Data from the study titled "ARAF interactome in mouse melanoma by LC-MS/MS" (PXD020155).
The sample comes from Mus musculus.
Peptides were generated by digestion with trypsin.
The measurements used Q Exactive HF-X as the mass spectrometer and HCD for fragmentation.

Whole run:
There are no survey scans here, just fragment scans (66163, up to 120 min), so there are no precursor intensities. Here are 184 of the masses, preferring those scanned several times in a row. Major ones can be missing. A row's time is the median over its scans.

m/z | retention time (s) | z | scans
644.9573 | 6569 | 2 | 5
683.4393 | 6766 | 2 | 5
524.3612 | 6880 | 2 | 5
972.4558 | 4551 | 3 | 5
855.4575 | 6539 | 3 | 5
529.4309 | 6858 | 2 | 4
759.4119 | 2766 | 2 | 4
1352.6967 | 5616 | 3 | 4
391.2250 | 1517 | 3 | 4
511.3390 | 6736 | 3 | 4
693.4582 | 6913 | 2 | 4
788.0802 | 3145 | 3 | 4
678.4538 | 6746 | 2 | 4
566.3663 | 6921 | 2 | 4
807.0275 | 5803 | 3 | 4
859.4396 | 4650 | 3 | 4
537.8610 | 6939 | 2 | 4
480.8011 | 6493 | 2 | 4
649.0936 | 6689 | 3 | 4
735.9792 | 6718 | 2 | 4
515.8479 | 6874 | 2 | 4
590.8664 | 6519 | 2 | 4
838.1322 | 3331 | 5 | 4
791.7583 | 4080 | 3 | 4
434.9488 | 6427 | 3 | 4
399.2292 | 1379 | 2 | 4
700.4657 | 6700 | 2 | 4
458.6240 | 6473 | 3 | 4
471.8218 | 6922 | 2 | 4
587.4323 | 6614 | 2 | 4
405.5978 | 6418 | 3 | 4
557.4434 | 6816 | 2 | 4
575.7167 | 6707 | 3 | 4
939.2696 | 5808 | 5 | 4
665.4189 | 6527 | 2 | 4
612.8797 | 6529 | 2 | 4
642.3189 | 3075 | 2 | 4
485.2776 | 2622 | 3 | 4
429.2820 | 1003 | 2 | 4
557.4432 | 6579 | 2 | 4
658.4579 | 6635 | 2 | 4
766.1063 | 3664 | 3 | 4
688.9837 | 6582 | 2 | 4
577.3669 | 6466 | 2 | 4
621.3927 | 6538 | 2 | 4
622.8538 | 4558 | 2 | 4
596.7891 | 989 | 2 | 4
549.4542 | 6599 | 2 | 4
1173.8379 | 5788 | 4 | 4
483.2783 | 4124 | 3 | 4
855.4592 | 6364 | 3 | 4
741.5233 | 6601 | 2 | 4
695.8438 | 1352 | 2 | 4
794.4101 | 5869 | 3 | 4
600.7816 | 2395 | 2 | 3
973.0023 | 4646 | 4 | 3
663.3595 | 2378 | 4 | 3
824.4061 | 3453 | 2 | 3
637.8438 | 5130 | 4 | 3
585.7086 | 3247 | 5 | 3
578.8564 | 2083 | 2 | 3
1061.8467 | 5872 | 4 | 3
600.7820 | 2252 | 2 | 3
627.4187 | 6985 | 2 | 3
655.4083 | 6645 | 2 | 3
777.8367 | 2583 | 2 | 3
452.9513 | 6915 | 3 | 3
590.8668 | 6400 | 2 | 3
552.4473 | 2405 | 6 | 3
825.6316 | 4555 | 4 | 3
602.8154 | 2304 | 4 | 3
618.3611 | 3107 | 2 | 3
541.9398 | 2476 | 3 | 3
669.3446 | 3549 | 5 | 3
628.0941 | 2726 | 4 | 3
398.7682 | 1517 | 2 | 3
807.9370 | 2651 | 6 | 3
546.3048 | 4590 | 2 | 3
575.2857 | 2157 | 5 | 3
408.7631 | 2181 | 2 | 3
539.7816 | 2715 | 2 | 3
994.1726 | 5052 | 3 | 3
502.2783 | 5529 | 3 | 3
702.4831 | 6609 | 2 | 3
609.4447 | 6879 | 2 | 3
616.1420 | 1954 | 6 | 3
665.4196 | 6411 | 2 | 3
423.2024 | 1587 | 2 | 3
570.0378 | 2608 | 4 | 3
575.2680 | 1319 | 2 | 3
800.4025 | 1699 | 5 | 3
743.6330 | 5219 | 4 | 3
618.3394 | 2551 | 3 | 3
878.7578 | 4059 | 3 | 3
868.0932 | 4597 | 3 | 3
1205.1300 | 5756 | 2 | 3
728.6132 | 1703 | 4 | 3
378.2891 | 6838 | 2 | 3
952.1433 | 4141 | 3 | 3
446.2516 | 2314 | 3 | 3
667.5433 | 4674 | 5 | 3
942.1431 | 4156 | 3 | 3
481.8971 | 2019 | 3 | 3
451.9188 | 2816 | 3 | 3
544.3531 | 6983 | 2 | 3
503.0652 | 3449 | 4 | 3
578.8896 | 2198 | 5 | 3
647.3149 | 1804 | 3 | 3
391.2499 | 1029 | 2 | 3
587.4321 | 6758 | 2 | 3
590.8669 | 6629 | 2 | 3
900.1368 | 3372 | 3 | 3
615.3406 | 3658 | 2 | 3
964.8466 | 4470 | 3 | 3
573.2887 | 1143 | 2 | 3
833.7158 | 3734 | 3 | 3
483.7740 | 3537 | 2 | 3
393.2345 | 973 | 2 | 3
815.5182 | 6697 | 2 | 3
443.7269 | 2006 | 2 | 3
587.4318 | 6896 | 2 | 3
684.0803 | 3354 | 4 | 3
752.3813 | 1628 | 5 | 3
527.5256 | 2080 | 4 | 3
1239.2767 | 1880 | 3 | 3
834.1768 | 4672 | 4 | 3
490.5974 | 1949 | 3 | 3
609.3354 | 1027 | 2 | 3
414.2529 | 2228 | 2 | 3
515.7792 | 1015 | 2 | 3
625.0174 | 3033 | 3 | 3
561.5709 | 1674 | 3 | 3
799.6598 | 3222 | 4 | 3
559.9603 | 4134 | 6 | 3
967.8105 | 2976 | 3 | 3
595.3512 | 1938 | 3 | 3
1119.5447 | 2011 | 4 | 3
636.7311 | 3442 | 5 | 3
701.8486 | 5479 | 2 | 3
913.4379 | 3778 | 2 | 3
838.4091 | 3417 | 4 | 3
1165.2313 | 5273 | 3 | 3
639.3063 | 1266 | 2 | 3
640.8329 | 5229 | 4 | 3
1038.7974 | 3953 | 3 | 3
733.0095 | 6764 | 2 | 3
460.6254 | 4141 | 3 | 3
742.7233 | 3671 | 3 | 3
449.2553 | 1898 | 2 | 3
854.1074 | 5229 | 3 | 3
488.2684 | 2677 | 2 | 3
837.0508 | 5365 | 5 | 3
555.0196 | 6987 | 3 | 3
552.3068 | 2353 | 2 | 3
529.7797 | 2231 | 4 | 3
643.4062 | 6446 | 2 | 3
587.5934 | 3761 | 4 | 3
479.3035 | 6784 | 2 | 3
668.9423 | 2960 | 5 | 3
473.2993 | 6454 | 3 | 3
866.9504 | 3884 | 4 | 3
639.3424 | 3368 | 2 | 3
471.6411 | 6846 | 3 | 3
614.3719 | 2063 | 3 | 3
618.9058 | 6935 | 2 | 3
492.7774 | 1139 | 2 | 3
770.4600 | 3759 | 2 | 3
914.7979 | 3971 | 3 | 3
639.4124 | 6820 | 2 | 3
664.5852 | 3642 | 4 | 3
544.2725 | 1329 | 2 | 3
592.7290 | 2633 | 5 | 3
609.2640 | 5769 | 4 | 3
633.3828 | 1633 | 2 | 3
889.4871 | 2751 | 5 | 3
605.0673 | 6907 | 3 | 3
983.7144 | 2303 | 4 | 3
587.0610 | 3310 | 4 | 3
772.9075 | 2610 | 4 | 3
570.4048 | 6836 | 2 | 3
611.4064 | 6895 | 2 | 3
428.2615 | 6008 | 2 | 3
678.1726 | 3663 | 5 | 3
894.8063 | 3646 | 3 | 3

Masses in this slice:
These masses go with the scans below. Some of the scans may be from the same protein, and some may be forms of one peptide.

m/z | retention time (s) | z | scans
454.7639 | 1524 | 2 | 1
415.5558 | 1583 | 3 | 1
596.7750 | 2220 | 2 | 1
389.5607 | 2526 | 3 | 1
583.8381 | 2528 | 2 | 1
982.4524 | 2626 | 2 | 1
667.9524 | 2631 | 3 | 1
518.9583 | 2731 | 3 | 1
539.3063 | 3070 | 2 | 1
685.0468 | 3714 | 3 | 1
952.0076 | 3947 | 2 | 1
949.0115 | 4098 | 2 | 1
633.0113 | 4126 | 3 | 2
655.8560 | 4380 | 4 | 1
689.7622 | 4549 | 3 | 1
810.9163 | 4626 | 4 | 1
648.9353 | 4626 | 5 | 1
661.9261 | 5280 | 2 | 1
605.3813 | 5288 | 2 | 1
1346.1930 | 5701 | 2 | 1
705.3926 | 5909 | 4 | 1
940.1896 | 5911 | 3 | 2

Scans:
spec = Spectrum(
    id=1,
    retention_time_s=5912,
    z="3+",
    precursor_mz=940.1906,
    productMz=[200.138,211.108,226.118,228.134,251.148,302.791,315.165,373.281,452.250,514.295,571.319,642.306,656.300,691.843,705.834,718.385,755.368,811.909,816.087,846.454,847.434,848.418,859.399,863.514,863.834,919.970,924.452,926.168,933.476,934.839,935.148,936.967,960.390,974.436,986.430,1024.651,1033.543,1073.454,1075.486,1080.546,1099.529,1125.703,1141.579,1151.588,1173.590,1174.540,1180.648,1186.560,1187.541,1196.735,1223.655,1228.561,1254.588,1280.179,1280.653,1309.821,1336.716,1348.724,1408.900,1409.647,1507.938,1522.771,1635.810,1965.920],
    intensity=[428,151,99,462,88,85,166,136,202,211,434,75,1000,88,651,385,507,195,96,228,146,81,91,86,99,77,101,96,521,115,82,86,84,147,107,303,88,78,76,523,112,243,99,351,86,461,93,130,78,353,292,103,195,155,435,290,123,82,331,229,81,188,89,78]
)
Candidates:
* DDIMRLDDTVHVVIATPGRILDLIK (prob. 0.99)
Source protein: Probable ATP-dependent RNA helicase DDX6 (Ddx6, P54823)
What each peak is: 373.28 [y3], 1024.65 [y9], 1125.70 [y10], 1196.74 [y11], 1309.82 [y12], 1408.90 [y13], 1507.94 [y14], 859.40 [b7], 974.44 [b8], 1075.49 [b9], 1174.54 [b10], 656.30 [b11^2+], 705.83 [b12^2+], 755.37 [b13^2+], 811.91 [b14^2+], 847.43 [b15^2+], 1223.66 [b22^2+], 1280.18 [b23^2+], 1336.72 [b24^2+]

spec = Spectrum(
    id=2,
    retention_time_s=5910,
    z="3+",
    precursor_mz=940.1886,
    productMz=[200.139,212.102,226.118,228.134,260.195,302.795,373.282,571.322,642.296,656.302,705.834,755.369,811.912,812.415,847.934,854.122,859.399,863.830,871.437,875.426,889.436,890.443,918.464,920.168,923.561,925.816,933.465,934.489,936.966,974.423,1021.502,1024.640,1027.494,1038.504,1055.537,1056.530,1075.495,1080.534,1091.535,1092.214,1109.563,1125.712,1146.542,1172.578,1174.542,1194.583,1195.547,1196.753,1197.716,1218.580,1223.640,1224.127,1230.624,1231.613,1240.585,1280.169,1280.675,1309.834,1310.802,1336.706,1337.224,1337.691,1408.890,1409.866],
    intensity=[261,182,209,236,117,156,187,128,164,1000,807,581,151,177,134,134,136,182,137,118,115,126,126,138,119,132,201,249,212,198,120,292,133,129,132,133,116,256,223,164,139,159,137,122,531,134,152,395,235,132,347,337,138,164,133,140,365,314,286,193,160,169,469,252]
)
The same precursor as scan 1 and at about the same time. The peaks in common include that scan's b23^2+, b24^2+, y3, y9, y10, y11, y12 and y13.
Candidates:
* DDIMRLDDTVHVVIATPGRILDLIK (prob. 0.99)
Source protein: Probable ATP-dependent RNA helicase DDX6 (Ddx6, P54823)
What each peak is: 260.20 [y2], 373.28 [y3], 1024.64 [y9], 1125.71 [y10], 1196.75 [y11], 1309.83 [y12], 1408.89 [y13], 859.40 [b7], 974.42 [b8], 1174.54 [b10], 656.30 [b11^2+], 705.83 [b12^2+], 755.37 [b13^2+], 811.91 [b14^2+], 1223.64 [b22^2+], 1280.17 [b23^2+], 1336.71 [b24^2+], 889.44 [b16-NH3^2+], 1146.54 [a10], 812.42 [b14^2+ isotope], 1280.68 [b23^2+ isotope]

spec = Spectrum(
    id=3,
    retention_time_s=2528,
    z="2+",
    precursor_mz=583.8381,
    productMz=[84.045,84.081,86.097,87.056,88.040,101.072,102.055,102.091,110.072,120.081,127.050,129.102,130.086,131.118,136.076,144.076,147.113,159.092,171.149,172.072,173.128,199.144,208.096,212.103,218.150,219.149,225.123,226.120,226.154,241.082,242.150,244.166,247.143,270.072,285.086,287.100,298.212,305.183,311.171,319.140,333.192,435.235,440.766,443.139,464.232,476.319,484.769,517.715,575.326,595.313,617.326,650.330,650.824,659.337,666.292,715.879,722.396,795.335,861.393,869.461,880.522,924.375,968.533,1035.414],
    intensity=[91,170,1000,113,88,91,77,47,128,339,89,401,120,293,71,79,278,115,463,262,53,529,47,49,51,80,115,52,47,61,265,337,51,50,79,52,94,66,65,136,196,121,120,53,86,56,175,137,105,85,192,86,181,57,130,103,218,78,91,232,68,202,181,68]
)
Candidates:
* VVVFFTRNGK (prob. 0.99)
Source protein: SPRY domain containing 3 (Spryd3, E9Q9B3)
What each peak is: 147.11 [y1], 575.33 [y5], 722.40 [y6], 869.46 [y7], 435.24 [y7^2+], 968.53 [y8], 484.77 [y8^2+], 199.14 [b2], 298.21 [b3], 129.10 [y1-H2O], 130.09 [y1-NH3], 171.15 [a2], 84.08 [K-NH3 immonium], 87.06 [N immonium], 120.08 [F immonium]
Another precursor seems to contribute: IQEESDMWK, charge 2, m/z 583.26; its peaks: 242.15 [b2], 333.19 [y2], 464.23 [y3], 666.29 [y5], 795.34 [y6], 924.38 [y7]

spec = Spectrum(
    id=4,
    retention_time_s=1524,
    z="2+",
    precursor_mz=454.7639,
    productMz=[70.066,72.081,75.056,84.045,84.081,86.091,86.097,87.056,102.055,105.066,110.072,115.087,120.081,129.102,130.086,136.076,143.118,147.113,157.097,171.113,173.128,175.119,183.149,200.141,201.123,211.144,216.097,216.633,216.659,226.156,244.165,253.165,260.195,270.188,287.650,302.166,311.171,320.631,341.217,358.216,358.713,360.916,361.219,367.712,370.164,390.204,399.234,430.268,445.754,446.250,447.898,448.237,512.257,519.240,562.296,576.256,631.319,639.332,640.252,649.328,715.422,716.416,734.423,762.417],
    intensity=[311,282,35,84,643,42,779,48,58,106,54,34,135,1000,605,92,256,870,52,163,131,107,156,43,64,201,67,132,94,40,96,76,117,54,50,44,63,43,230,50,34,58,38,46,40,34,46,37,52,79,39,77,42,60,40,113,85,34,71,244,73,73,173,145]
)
Candidates:
* LREYSLK (prob. 0.98)
Source protein: Death-associated protein kinase 3 (Dapk3, O54784)
What each peak is: 147.11 [y1], 260.20 [y2], 639.33 [y5], 270.19 [b2], 399.23 [b3], 562.30 [b4], 649.33 [b5], 762.42 [b6], 129.10 [y1-H2O], 130.09 [y1-NH3], 253.17 [b2-NH3], 631.32 [b5-H2O], 445.75 [prec-H2O^2+], 446.25 [prec-NH3^2+], 84.05 [E-H2O immonium], 84.08 [K-NH3 immonium], 86.10 [L/I immonium], 102.06 [E immonium], 136.08 [Y immonium]

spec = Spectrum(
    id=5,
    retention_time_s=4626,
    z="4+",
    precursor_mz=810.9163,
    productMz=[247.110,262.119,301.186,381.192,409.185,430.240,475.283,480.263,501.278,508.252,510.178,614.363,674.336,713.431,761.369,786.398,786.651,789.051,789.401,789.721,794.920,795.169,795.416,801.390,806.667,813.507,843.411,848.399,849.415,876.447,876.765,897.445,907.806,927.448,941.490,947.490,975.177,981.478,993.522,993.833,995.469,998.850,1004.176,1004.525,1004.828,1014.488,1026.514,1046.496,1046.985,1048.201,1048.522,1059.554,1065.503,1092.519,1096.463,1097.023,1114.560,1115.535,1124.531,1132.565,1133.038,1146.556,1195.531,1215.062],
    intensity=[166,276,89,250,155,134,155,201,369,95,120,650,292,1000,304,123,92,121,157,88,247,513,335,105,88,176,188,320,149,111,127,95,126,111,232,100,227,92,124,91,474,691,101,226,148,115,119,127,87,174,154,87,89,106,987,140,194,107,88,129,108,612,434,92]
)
Candidates:
* VM[Oxidation]ATTGGTNLRDDIMRLDDTVHVVIATPGR (prob. 0.85)
Source protein: Probable ATP-dependent RNA helicase DDX6 (Ddx6, P54823)
What each peak is: 430.24 [y4], 501.28 [y5], 614.36 [y6], 713.43 [y7], 475.28 [y9^2+], 1004.53 [y18^2+], 907.81 [y25^3+], 941.49 [y26^3+], 975.18 [y27^3+], 998.85 [y28^3+], 247.11 [b2], 1046.50 [b19^2+], 1097.02 [b20^2+], 1146.56 [b21^2+], 843.41 [b23^3+], 876.45 [b24^3+], 794.92 [prec-CH4SO^4+], 806.67 [prec-NH3^4+], 795.17 [prec-CH4SO^4+ isotope], 795.42 [prec-CH4SO^4+ 2nd isotope]

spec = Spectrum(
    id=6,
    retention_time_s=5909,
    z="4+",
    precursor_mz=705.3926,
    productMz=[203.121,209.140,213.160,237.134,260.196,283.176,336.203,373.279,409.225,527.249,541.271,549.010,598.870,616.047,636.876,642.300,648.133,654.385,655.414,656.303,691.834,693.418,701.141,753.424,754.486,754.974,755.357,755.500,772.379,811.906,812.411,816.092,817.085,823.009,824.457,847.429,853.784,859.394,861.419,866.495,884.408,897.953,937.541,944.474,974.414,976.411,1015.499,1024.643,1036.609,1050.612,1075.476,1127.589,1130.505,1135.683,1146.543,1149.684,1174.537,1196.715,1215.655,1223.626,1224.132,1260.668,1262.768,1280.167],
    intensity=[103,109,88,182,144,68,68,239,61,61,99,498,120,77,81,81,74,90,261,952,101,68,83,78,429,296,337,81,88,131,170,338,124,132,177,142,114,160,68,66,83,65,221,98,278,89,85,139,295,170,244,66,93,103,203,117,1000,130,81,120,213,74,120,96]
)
Same neutral mass as scan 2, in a different charge state and at about the same time. The peaks in common include that scan's b11^2+, b13^2+, b14^2+, b22^2+, b23^2+, y2, y3 and y9.
Candidates:
* DDIMRLDDTVHVVIATPGRILDLIK (prob. 0.90)
Source protein: Probable ATP-dependent RNA helicase DDX6 (Ddx6, P54823)
What each peak is: 260.20 [y2], 373.28 [y3], 1024.64 [y9], 1196.72 [y11], 598.87 [y11^2+], 655.41 [y12^2+], 754.49 [y14^2+], 823.01 [y15^2+], 549.01 [y15^3+], 859.39 [b7], 974.41 [b8], 1075.48 [b9], 1174.54 [b10], 656.30 [b11^2+], 755.36 [b13^2+], 811.91 [b14^2+], 847.43 [b15^2+], 897.95 [b16^2+], 1223.63 [b22^2+], 816.09 [b22^3+], 1280.17 [b23^2+], 853.78 [b23^3+], 1146.54 [a10], 701.14 [prec-NH3^4+], 209.14 [VH-CO internal], 213.16 [VI internal], 237.13 [VH internal], 336.20 [VHV internal], 812.41 [b14^2+ isotope], 1224.13 [b22^2+ isotope]

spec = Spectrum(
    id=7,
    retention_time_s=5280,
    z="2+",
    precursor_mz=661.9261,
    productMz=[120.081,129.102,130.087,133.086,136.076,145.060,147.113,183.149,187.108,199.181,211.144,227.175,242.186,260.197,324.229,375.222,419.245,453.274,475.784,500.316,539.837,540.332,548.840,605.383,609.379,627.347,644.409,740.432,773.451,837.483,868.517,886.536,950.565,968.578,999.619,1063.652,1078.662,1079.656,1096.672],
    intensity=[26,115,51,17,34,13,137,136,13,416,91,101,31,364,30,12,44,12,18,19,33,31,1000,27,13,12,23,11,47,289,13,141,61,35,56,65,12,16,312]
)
Candidates:
* LIPLLERLDLK (prob. 0.99)
Source protein: Probable ATP-dependent RNA helicase DDX6 (Ddx6, P54823)
What each peak is: 147.11 [y1], 260.20 [y2], 375.22 [y3], 644.41 [y5], 773.45 [y6], 886.54 [y7], 999.62 [y8], 500.32 [y8^2+], 1096.67 [y9], 548.84 [y9^2+], 605.38 [y10^2+], 227.18 [b2], 324.23 [b3], 1063.65 [b9], 129.10 [y1-H2O], 130.09 [y1-NH3], 242.19 [y2-H2O], 868.52 [y7-H2O], 1078.66 [y9-H2O], 1079.66 [y9-NH3], 539.84 [y9-H2O^2+], 540.33 [y9-NH3^2+], 199.18 [a2], 183.15 [IP-CO internal], 211.14 [IP internal], 453.27 [PLLE internal]

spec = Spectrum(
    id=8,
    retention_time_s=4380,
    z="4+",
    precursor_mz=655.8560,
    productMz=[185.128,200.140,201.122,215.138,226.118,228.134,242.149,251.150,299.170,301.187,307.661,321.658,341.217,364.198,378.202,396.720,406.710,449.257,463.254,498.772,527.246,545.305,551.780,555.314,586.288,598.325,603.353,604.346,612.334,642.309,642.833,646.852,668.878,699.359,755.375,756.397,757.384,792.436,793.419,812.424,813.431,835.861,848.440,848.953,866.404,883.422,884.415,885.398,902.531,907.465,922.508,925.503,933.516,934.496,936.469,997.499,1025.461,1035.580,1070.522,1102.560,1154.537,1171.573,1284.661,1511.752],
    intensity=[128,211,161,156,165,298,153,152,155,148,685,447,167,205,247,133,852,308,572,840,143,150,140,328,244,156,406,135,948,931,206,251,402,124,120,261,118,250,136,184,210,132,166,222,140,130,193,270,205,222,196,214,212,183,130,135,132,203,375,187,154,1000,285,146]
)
Candidates:
* SGRFGHLGLAINLITYDDRFNLK (prob. 0.99)
Source protein: Probable ATP-dependent RNA helicase DDX6 (Ddx6, P54823)
What each peak is: 792.44 [y6], 396.72 [y6^2+], 907.47 [y7], 1070.52 [y8], 1171.57 [y9], 586.29 [y9^2+], 1284.66 [y10], 642.83 [y10^2+], 756.40 [y12^2+], 933.52 [y16^2+], 642.31 [b6], 321.66 [b6^2+], 378.20 [b7^2+], 812.42 [b8], 406.71 [b8^2+], 925.50 [b9], 463.25 [b9^2+], 498.77 [b10^2+], 555.31 [b11^2+], 612.33 [b12^2+], 668.88 [b13^2+], 527.25 [y8-NH3^2+], 1154.54 [y9-NH3], 848.95 [b16-NH3^2+], 185.13 [LA internal], 200.14 [IN-CO internal], 215.14 [IT internal], 228.13 [IN internal], 242.15 [GLA internal], 251.15 [HL internal], 299.17 [AIN internal], 341.22 [INL internal]

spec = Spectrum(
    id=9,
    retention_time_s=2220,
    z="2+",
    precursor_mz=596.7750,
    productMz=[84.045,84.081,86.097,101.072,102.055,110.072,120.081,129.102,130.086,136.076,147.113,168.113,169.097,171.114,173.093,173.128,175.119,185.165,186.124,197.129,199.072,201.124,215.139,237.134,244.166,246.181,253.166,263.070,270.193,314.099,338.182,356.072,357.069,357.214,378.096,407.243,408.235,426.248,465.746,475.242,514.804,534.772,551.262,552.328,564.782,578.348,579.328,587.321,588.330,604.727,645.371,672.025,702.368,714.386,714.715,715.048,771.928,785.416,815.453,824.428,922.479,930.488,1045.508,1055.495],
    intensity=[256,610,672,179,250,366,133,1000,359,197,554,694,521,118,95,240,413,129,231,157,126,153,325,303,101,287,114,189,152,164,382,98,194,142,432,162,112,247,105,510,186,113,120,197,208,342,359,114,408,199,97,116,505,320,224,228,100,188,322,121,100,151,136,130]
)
Candidates:
* M[Oxidation]DDLNLHYR (prob. 0.99)
Source protein: SPRY domain containing 3 (Spryd3, E9Q9B3)
What each peak is: 175.12 [y1], 338.18 [y2], 475.24 [y3], 588.33 [y4], 702.37 [y5], 815.45 [y6], 408.24 [y6^2+], 930.49 [y7], 465.75 [y7^2+], 1045.51 [y8], 263.07 [b2], 378.10 [b3], 199.07 [b2-CH4SO], 314.10 [b3-CH4SO], 86.10 [L/I immonium], 110.07 [H immonium], 136.08 [Y immonium]

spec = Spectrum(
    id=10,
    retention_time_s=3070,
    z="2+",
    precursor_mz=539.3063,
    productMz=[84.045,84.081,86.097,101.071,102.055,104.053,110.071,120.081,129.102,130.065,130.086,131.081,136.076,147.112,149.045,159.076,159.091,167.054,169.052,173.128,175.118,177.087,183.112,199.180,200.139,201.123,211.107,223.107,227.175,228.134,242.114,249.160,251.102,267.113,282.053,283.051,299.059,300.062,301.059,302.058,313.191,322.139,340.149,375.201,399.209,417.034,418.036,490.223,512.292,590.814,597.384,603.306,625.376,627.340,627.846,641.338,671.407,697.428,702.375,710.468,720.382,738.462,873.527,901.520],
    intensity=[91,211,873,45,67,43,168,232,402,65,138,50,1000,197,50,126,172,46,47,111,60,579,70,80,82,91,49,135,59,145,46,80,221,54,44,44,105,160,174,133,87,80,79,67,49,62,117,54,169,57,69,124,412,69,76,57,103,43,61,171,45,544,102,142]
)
Candidates:
* NRQILLYSA (prob. 0.98)
Source protein: Probable ATP-dependent RNA helicase DDX6 (Ddx6, P54823)
What each peak is: 177.09 [y2], 340.15 [y3], 399.21 [b3], 512.29 [b4], 625.38 [b5], 313.19 [b5^2+], 738.46 [b6], 901.52 [b7], 159.08 [y2-H2O], 322.14 [y3-H2O], 597.38 [a5], 710.47 [a6], 873.53 [a7], 199.18 [IL-CO internal], 223.11 [YS-CO internal], 227.18 [IL internal], 251.10 [YS internal], 84.05 [Q-NH3 immonium], 86.10 [L/I immonium], 101.07 [Q immonium], 136.08 [Y immonium]

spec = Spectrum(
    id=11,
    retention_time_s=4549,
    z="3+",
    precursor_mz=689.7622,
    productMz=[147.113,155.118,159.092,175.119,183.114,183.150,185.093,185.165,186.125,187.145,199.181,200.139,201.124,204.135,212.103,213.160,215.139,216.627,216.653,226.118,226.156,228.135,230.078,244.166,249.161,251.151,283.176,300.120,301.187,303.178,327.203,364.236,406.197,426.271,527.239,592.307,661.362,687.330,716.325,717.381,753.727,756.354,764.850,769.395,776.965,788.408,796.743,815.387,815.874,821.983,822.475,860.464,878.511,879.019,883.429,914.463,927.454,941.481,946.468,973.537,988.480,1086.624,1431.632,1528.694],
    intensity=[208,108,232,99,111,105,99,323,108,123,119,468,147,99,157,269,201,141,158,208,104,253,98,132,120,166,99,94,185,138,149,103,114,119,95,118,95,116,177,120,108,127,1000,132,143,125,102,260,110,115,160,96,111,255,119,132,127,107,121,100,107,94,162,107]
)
Candidates:
* VLLVGADNFTLLGKPLLRK (prob. 0.60)
Source protein: Large ribosomal subunit protein bL21m (Mrpl21, Q9D1N9), if the peptide is right
What each peak is: 147.11 [y1], 821.98 [y15^2+], 213.16 [b2], 200.14 [y3-NH3^2+], 185.17 [a2]

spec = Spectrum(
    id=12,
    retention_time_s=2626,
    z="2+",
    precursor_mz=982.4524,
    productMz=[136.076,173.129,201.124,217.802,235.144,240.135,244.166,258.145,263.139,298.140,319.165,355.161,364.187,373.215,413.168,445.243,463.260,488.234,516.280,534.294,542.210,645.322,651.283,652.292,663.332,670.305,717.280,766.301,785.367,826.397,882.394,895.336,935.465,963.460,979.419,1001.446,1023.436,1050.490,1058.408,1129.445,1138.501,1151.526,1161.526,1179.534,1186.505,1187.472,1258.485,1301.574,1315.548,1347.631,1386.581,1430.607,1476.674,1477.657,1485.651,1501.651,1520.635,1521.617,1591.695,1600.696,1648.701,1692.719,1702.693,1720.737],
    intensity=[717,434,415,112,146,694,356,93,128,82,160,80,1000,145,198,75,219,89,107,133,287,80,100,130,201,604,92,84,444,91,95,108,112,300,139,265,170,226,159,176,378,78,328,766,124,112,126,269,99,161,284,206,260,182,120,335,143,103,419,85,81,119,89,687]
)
Candidates:
* SLYVAEYHSEPAEDEKP (prob. 0.99)
Source protein: Probable ATP-dependent RNA helicase DDX6 (Ddx6, P54823)
What each peak is: 244.17 [y2], 488.23 [y4], 785.37 [y7], 1001.45 [y9], 1138.50 [y10], 1301.57 [y11], 651.28 [y11^2+], 1430.61 [y12], 1501.65 [y13], 1600.70 [y14], 882.39 [y15^2+], 201.12 [b2], 364.19 [b3], 463.26 [b4], 534.29 [b5], 663.33 [b6], 826.40 [b7], 963.46 [b8], 1050.49 [b9], 1179.53 [b10], 1347.63 [b12], 1476.67 [b13], 1591.70 [b14], 1720.74 [b15], 670.31 [y6-H2O], 445.24 [b4-H2O], 516.28 [b5-H2O], 645.32 [b6-H2O], 1161.53 [b10-H2O], 173.13 [a2], 935.47 [a8], 235.14 [YV-CO internal], 240.14 [EK-H2O internal], 258.15 [EK internal], 263.14 [YV internal], 298.14 [EPA internal], 413.17 [PAED internal], 542.21 [PAEDE internal], 136.08 [Y immonium]

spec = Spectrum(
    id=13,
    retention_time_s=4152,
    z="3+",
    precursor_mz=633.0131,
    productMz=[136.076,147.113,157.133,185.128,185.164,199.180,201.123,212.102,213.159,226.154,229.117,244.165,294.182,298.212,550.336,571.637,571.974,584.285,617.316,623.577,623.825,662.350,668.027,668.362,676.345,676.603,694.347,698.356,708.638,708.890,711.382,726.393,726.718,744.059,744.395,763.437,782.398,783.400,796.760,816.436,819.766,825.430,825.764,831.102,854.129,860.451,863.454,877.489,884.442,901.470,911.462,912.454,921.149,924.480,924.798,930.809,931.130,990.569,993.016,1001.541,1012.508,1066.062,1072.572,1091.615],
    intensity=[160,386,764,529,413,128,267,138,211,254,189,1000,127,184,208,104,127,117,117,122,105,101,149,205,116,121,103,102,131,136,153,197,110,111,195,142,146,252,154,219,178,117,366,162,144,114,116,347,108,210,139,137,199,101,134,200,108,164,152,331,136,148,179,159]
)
Candidates:
* IAHFDLKPENIMLLDK (prob. 0.90)
Source protein: Death-associated protein kinase 3 (Dapk3, O54784) (or a close relative)
What each peak is: 147.11 [y1], 1072.57 [y9], 571.64 [y14^3+], 185.13 [b2], 584.29 [b5], 157.13 [a2], 571.97 [y14^3+ isotope]
Another precursor seems to contribute: ALIVEPSRELAEQTLNNVKQFK, charge 4, m/z 632.60; its peaks: 294.18 [y2], 298.21 [b3], 550.34 [y4], 877.49 [y7], 990.57 [y8], 1091.62 [y9]

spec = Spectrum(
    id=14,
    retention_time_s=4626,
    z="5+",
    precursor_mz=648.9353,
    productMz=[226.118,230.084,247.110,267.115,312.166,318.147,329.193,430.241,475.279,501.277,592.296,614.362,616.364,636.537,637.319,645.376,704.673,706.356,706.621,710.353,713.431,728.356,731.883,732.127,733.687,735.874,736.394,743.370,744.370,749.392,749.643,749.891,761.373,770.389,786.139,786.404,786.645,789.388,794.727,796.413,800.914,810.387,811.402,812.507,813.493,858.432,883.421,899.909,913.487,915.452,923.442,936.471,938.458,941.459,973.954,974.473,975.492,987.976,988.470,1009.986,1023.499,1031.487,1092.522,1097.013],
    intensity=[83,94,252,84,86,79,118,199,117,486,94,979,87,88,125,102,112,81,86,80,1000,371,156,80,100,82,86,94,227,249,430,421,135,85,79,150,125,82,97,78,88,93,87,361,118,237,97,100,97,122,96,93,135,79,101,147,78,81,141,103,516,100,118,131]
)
Same neutral mass as scan 5, at another charge and at about the same time. The peaks in common include that scan's b2, b20^2+, y4, y5, y6, y7 and y9^2+.
Candidates:
* VM[Oxidation]ATTGGTNLRDDIMRLDDTVHVVIATPGR (prob. 0.90)
Source protein: Probable ATP-dependent RNA helicase DDX6 (Ddx6, P54823)
What each peak is: 329.19 [y3], 430.24 [y4], 501.28 [y5], 614.36 [y6], 713.43 [y7], 812.51 [y8], 475.28 [y9^2+], 247.11 [b2], 318.15 [b3], 1097.01 [b20^2+], 810.39 [b22^3+], 312.17 [y3-NH3]

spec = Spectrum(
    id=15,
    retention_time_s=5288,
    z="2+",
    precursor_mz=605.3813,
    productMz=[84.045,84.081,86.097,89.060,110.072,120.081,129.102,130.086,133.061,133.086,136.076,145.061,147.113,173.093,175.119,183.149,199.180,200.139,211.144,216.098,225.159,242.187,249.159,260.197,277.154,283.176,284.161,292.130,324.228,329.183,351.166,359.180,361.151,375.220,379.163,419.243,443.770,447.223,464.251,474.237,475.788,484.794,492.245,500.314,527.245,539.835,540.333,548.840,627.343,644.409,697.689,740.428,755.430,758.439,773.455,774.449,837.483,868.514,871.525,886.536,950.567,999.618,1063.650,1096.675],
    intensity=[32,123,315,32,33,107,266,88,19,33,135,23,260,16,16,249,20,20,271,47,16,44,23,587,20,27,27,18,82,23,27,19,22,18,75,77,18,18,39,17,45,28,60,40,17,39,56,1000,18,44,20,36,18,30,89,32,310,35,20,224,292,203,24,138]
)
Against scan 7, this peptide measures about 113.09 Da lighter. Shared peaks include that scan's y3, y5, y6, y7, y8, y8^2+, y9 and y9^2+. Shifted by that mass: scan 7's b3 to 211.14 (b2 here), b9 to 950.57 (b8 here).
Candidates:
* IPLLERLDLK (prob. 0.99)
Source protein: Probable ATP-dependent RNA helicase DDX6 (Ddx6, P54823)
What each peak is: 147.11 [y1], 260.20 [y2], 375.22 [y3], 644.41 [y5], 773.46 [y6], 886.54 [y7], 443.77 [y7^2+], 999.62 [y8], 500.31 [y8^2+], 1096.68 [y9], 548.84 [y9^2+], 211.14 [b2], 324.23 [b3], 950.57 [b8], 475.79 [b8^2+], 1063.65 [b9], 129.10 [y1-H2O], 130.09 [y1-NH3], 242.19 [y2-H2O], 539.84 [y9-H2O^2+], 183.15 [a2], 84.05 [E-H2O immonium], 84.08 [K-NH3 immonium], 86.10 [L/I immonium]

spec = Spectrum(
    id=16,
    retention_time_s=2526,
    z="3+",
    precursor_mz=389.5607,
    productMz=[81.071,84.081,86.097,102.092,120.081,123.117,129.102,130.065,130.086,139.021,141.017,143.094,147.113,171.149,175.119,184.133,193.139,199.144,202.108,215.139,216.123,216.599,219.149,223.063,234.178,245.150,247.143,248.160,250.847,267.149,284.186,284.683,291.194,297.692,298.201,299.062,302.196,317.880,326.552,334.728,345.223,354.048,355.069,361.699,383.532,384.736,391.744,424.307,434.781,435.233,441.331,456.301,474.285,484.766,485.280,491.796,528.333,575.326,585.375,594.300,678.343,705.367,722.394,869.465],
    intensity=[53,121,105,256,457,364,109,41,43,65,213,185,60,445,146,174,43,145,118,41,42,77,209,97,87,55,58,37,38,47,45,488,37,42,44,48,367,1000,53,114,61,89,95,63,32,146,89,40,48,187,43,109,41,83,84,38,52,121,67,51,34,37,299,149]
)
The same neutral mass as scan 3, in a different charge state and at about the same time. Recurring here: that scan's b2, y1, y5, y6, y7, y7^2+ and y8^2+.
Candidates:
* VVVFFTRNGK (prob. 0.99)
Source protein: SPRY domain containing 3 (Spryd3, E9Q9B3)
What each peak is: 147.11 [y1], 474.29 [y4], 575.33 [y5], 722.39 [y6], 361.70 [y6^2+], 869.47 [y7], 435.23 [y7^2+], 484.77 [y8^2+], 199.14 [b2], 129.10 [y1-H2O], 130.09 [y1-NH3], 705.37 [y6-NH3], 171.15 [a2], 84.08 [K-NH3 immonium], 120.08 [F immonium]

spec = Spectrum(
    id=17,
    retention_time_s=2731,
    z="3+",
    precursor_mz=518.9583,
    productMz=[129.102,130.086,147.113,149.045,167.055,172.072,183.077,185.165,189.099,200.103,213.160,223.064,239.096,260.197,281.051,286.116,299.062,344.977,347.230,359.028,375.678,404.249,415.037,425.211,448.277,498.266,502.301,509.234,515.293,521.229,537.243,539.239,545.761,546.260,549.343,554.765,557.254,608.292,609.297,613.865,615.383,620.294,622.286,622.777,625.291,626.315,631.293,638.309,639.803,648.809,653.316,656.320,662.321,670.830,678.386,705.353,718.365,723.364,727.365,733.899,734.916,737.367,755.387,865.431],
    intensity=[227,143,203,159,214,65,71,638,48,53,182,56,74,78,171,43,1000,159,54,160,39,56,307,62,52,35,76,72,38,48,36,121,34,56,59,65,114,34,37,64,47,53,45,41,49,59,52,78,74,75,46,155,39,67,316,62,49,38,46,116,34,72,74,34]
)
Candidates:
* AQEEARAALLGAGGLK (prob. 0.90)
Source protein: Death-associated protein kinase 3 (Dapk3, O54784)
What each peak is: 147.11 [y1], 260.20 [y2], 502.30 [y6], 615.38 [y7], 549.34 [y12^2+], 613.87 [y13^2+], 678.39 [y14^2+], 200.10 [b2], 129.10 [y1-H2O], 130.09 [y1-NH3], 733.90 [y15-NH3^2+], 183.08 [b2-NH3]

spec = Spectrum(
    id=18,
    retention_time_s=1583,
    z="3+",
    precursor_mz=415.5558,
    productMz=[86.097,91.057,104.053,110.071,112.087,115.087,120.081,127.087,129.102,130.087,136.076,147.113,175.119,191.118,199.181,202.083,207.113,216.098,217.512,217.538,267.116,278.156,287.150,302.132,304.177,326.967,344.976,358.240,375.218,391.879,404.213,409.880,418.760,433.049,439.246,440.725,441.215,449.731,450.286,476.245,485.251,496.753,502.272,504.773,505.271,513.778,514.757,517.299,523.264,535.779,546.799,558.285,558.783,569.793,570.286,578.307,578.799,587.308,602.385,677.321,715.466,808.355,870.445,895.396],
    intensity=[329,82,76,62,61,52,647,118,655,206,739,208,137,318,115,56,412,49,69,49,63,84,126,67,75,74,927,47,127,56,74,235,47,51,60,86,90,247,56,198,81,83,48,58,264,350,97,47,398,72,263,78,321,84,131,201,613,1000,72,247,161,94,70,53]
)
Candidates:
* AFRYQERFK (prob. 0.99)
Source protein: SPRY domain containing 3 (Spryd3, E9Q9B3)
What each peak is: 147.11 [y1], 450.29 [y3], 870.45 [y6], 513.78 [y7^2+], 587.31 [y8^2+], 391.88 [y8^3+], 375.22 [b3], 476.25 [b7^2+], 129.10 [y1-H2O], 130.09 [y1-NH3], 504.77 [y7-H2O^2+], 505.27 [y7-NH3^2+], 578.31 [y8-H2O^2+], 578.80 [y8-NH3^2+], 191.12 [a2], 409.88 [prec-NH3^3+], 304.18 [FR internal], 112.09 [R-NH3 immonium], 120.08 [F immonium], 136.08 [Y immonium]

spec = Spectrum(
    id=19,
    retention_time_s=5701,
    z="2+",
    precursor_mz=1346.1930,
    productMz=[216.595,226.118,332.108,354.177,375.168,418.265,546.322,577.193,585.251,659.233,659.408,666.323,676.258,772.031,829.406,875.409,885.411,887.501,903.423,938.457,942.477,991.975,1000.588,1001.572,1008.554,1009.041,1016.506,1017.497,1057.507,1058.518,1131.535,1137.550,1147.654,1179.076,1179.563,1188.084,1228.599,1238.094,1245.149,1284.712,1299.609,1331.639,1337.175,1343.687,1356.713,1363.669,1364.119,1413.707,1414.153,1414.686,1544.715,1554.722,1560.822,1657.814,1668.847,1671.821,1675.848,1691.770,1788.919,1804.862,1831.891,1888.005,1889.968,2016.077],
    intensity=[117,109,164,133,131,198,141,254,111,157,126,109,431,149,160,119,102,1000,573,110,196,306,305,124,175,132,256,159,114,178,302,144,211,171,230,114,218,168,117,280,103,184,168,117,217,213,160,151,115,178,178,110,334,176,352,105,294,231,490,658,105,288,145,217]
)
Candidates: unassigned

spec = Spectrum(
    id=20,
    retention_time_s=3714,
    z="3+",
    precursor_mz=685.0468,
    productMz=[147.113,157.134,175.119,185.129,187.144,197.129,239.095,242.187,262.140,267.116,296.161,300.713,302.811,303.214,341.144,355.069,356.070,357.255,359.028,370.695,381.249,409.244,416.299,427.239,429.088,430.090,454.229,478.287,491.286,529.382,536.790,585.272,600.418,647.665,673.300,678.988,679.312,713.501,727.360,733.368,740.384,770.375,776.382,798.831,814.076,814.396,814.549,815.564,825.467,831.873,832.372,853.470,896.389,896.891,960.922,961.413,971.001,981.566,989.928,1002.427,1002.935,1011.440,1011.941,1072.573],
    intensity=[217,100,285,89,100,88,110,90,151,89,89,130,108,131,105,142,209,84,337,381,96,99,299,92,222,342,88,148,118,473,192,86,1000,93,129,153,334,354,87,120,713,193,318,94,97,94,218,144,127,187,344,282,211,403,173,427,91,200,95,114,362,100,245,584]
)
Compared with scan 13, the neutral mass is about 156.10 Da heavier. Recurring here: scan 13's y1 and y9. Shifted by that mass: scan 13's b5 to 740.38 (b6 here).
Candidates:
* RIAHFDLKPENIMLLDK (prob. 0.90)
Source protein: Death-associated protein kinase 3 (Dapk3, O54784)
What each peak is: 147.11 [y1], 262.14 [y2], 1072.57 [y9], 536.79 [y9^2+], 478.29 [b4], 740.38 [b6], 370.70 [b6^2+], 853.47 [b7], 427.24 [b7^2+], 981.57 [b8], 491.29 [b8^2+], 341.14 [PEN internal], 454.23 [PENI internal], 585.27 [PENIM internal]

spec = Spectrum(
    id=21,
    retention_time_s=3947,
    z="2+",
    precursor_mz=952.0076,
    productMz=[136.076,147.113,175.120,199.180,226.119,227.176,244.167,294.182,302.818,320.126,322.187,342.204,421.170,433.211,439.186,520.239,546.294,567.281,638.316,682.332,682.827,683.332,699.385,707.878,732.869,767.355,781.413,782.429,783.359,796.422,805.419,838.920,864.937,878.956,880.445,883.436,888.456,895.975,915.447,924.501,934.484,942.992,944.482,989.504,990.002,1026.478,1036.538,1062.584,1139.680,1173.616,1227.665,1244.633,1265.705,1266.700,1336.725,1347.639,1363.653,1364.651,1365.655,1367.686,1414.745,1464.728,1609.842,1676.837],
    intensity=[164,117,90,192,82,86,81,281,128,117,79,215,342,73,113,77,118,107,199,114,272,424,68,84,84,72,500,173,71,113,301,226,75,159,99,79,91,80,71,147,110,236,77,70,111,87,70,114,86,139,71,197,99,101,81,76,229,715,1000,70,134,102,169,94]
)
Candidates:
* LIDFGIAHRIEAGSEFK (prob. 0.99)
Source protein: Death-associated protein kinase 3 (Dapk3, O54784)
What each peak is: 147.11 [y1], 294.18 [y2], 567.28 [y5], 638.32 [y6], 767.36 [y7], 880.45 [y8], 1036.54 [y9], 1173.62 [y10], 1244.63 [y11], 1414.75 [y13], 707.88 [y13^2+], 781.41 [y14^2+], 1676.84 [y15], 838.92 [y15^2+], 227.18 [b2], 342.20 [b3], 546.29 [b5], 1265.71 [b11], 1336.73 [b12], 1609.84 [b15], 805.42 [b15^2+], 878.96 [b16^2+], 796.42 [b15-H2O^2+], 199.18 [a2], 320.13 [DFG internal], 322.19 [IAH internal], 421.17 [GSEF internal], 433.21 [IDFG internal], 1266.70 [b11 isotope]

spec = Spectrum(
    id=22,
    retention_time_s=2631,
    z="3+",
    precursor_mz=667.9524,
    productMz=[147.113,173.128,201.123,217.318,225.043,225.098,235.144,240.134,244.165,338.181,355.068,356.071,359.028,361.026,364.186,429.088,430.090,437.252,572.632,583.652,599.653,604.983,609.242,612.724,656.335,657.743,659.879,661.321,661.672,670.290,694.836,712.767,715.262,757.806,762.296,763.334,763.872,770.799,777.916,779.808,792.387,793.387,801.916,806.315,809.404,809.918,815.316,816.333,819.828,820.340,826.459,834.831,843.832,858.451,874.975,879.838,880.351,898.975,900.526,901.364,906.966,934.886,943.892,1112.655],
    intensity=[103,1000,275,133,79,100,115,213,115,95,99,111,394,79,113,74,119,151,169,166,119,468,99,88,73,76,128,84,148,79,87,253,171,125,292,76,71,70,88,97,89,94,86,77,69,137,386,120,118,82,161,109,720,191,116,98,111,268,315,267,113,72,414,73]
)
Candidates:
* SLYVAEYHSEPAEDEKP + a calcium ion in place of two protons (+37.947 Da) (site open) (prob. 0.35)
Source protein: Probable ATP-dependent RNA helicase DDX6 (Ddx6, P54823), if the peptide is right
What each peak is: 244.17 [y2], 819.83 [y14^2+], 901.36 [y15^2+], 201.12 [b2], 364.19 [b3], 609.24 [b10^2+], 757.81 [b13^2+], 815.32 [b14^2+], 879.84 [b15^2+], 943.89 [b16^2+], 806.32 [b14-H2O^2+], 934.89 [b16-H2O^2+], 173.13 [a2]

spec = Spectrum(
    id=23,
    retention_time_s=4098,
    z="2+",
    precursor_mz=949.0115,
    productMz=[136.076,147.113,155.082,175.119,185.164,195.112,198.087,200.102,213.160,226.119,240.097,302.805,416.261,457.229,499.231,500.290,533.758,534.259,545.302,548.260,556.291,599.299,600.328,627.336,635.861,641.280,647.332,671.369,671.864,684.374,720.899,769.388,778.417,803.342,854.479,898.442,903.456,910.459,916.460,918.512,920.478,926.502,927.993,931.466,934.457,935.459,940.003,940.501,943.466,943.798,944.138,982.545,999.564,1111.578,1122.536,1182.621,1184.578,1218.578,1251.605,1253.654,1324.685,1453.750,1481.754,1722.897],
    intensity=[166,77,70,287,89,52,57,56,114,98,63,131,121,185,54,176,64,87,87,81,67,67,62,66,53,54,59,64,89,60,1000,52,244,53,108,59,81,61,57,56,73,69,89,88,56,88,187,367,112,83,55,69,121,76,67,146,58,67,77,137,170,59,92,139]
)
Candidates:
* VLEDVAAAEQGLRELQR (prob. 0.99)
Source protein: Death-associated protein kinase 3 (Dapk3, O54784)
What each peak is: 175.12 [y1], 416.26 [y3], 545.30 [y4], 999.56 [y8], 500.29 [y8^2+], 600.33 [y10^2+], 671.37 [y12^2+], 720.90 [y13^2+], 778.42 [y14^2+], 213.16 [b2], 457.23 [b4], 556.29 [b5], 627.34 [b6], 898.44 [b9], 1481.75 [b14], 1722.90 [b16], 684.37 [y5-NH3], 854.48 [y7-NH3], 982.55 [y8-NH3], 1111.58 [y9-NH3], 1182.62 [y10-NH3], 1253.65 [y11-NH3], 1324.69 [y12-NH3], 185.16 [a2], 940.00 [prec-H2O^2+], 940.50 [prec-NH3^2+], 671.86 [y12^2+ isotope]

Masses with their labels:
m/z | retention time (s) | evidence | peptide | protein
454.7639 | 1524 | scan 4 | LREYSLK | Dapk3
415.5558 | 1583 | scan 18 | AFRYQERFK | Spryd3
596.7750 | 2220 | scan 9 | M[Oxidation]DDLNLHYR | Spryd3
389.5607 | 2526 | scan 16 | VVVFFTRNGK | Spryd3
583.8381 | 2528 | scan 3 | VVVFFTRNGK | Spryd3
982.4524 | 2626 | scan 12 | SLYVAEYHSEPAEDEKP | Ddx6
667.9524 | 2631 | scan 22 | SLYVAEYHSEPAEDEKP and a calcium ion in place of two protons (+37.947 Da), position not fixed by the fragments (only a guess) | Ddx6, if the peptide is right
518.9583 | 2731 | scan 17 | AQEEARAALLGAGGLK | Dapk3
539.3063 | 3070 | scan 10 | NRQILLYSA | Ddx6
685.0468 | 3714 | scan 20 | RIAHFDLKPENIMLLDK | Dapk3
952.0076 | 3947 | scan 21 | LIDFGIAHRIEAGSEFK | Dapk3
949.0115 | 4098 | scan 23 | VLEDVAAAEQGLRELQR | Dapk3
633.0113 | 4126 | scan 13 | IAHFDLKPENIMLLDK | Dapk3 (or a close relative)
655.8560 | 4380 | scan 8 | SGRFGHLGLAINLITYDDRFNLK | Ddx6
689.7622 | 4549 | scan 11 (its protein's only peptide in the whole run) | VLLVGADNFTLLGKPLLRK (uncertain) | Mrpl21, if the peptide is right (rests on one peptide)
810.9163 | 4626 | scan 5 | VM[Oxidation]ATTGGTNLRDDIMRLDDTVHVVIATPGR | Ddx6
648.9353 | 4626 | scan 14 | VM[Oxidation]ATTGGTNLRDDIMRLDDTVHVVIATPGR | Ddx6
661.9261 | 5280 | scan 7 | LIPLLERLDLK | Ddx6
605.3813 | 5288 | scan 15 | IPLLERLDLK | Ddx6
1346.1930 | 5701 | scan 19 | unknown | -
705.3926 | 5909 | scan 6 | DDIMRLDDTVHVVIATPGRILDLIK | Ddx6
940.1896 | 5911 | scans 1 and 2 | DDIMRLDDTVHVVIATPGRILDLIK | Ddx6

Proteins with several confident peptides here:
- Scans 1, 2, 5, 6, 7, 8, 10, 12, 14 and 15: 7 peptides of Probable ATP-dependent RNA helicase DDX6 (Ddx6, P54823). These scans cover residues 151-161, 196-231, 270-278, 425-447 and 467-483 of its 483 residues. Scan 22 may belong here too.
- Scans 3, 9, 16 and 18: 3 peptides of SPRY domain containing 3 (Spryd3, E9Q9B3). These scans cover residues 15-23, 39-47 and 397-406 of its 442 residues.
- Scans 4, 13, 17, 20, 21 and 23: 6 peptides of Death-associated protein kinase 3 (Dapk3, O54784). These scans cover residues 134-150, 159-175, 297-303, 323-339 and 390-405 of its 448 residues. 1 of the peptides could also come from a close relative.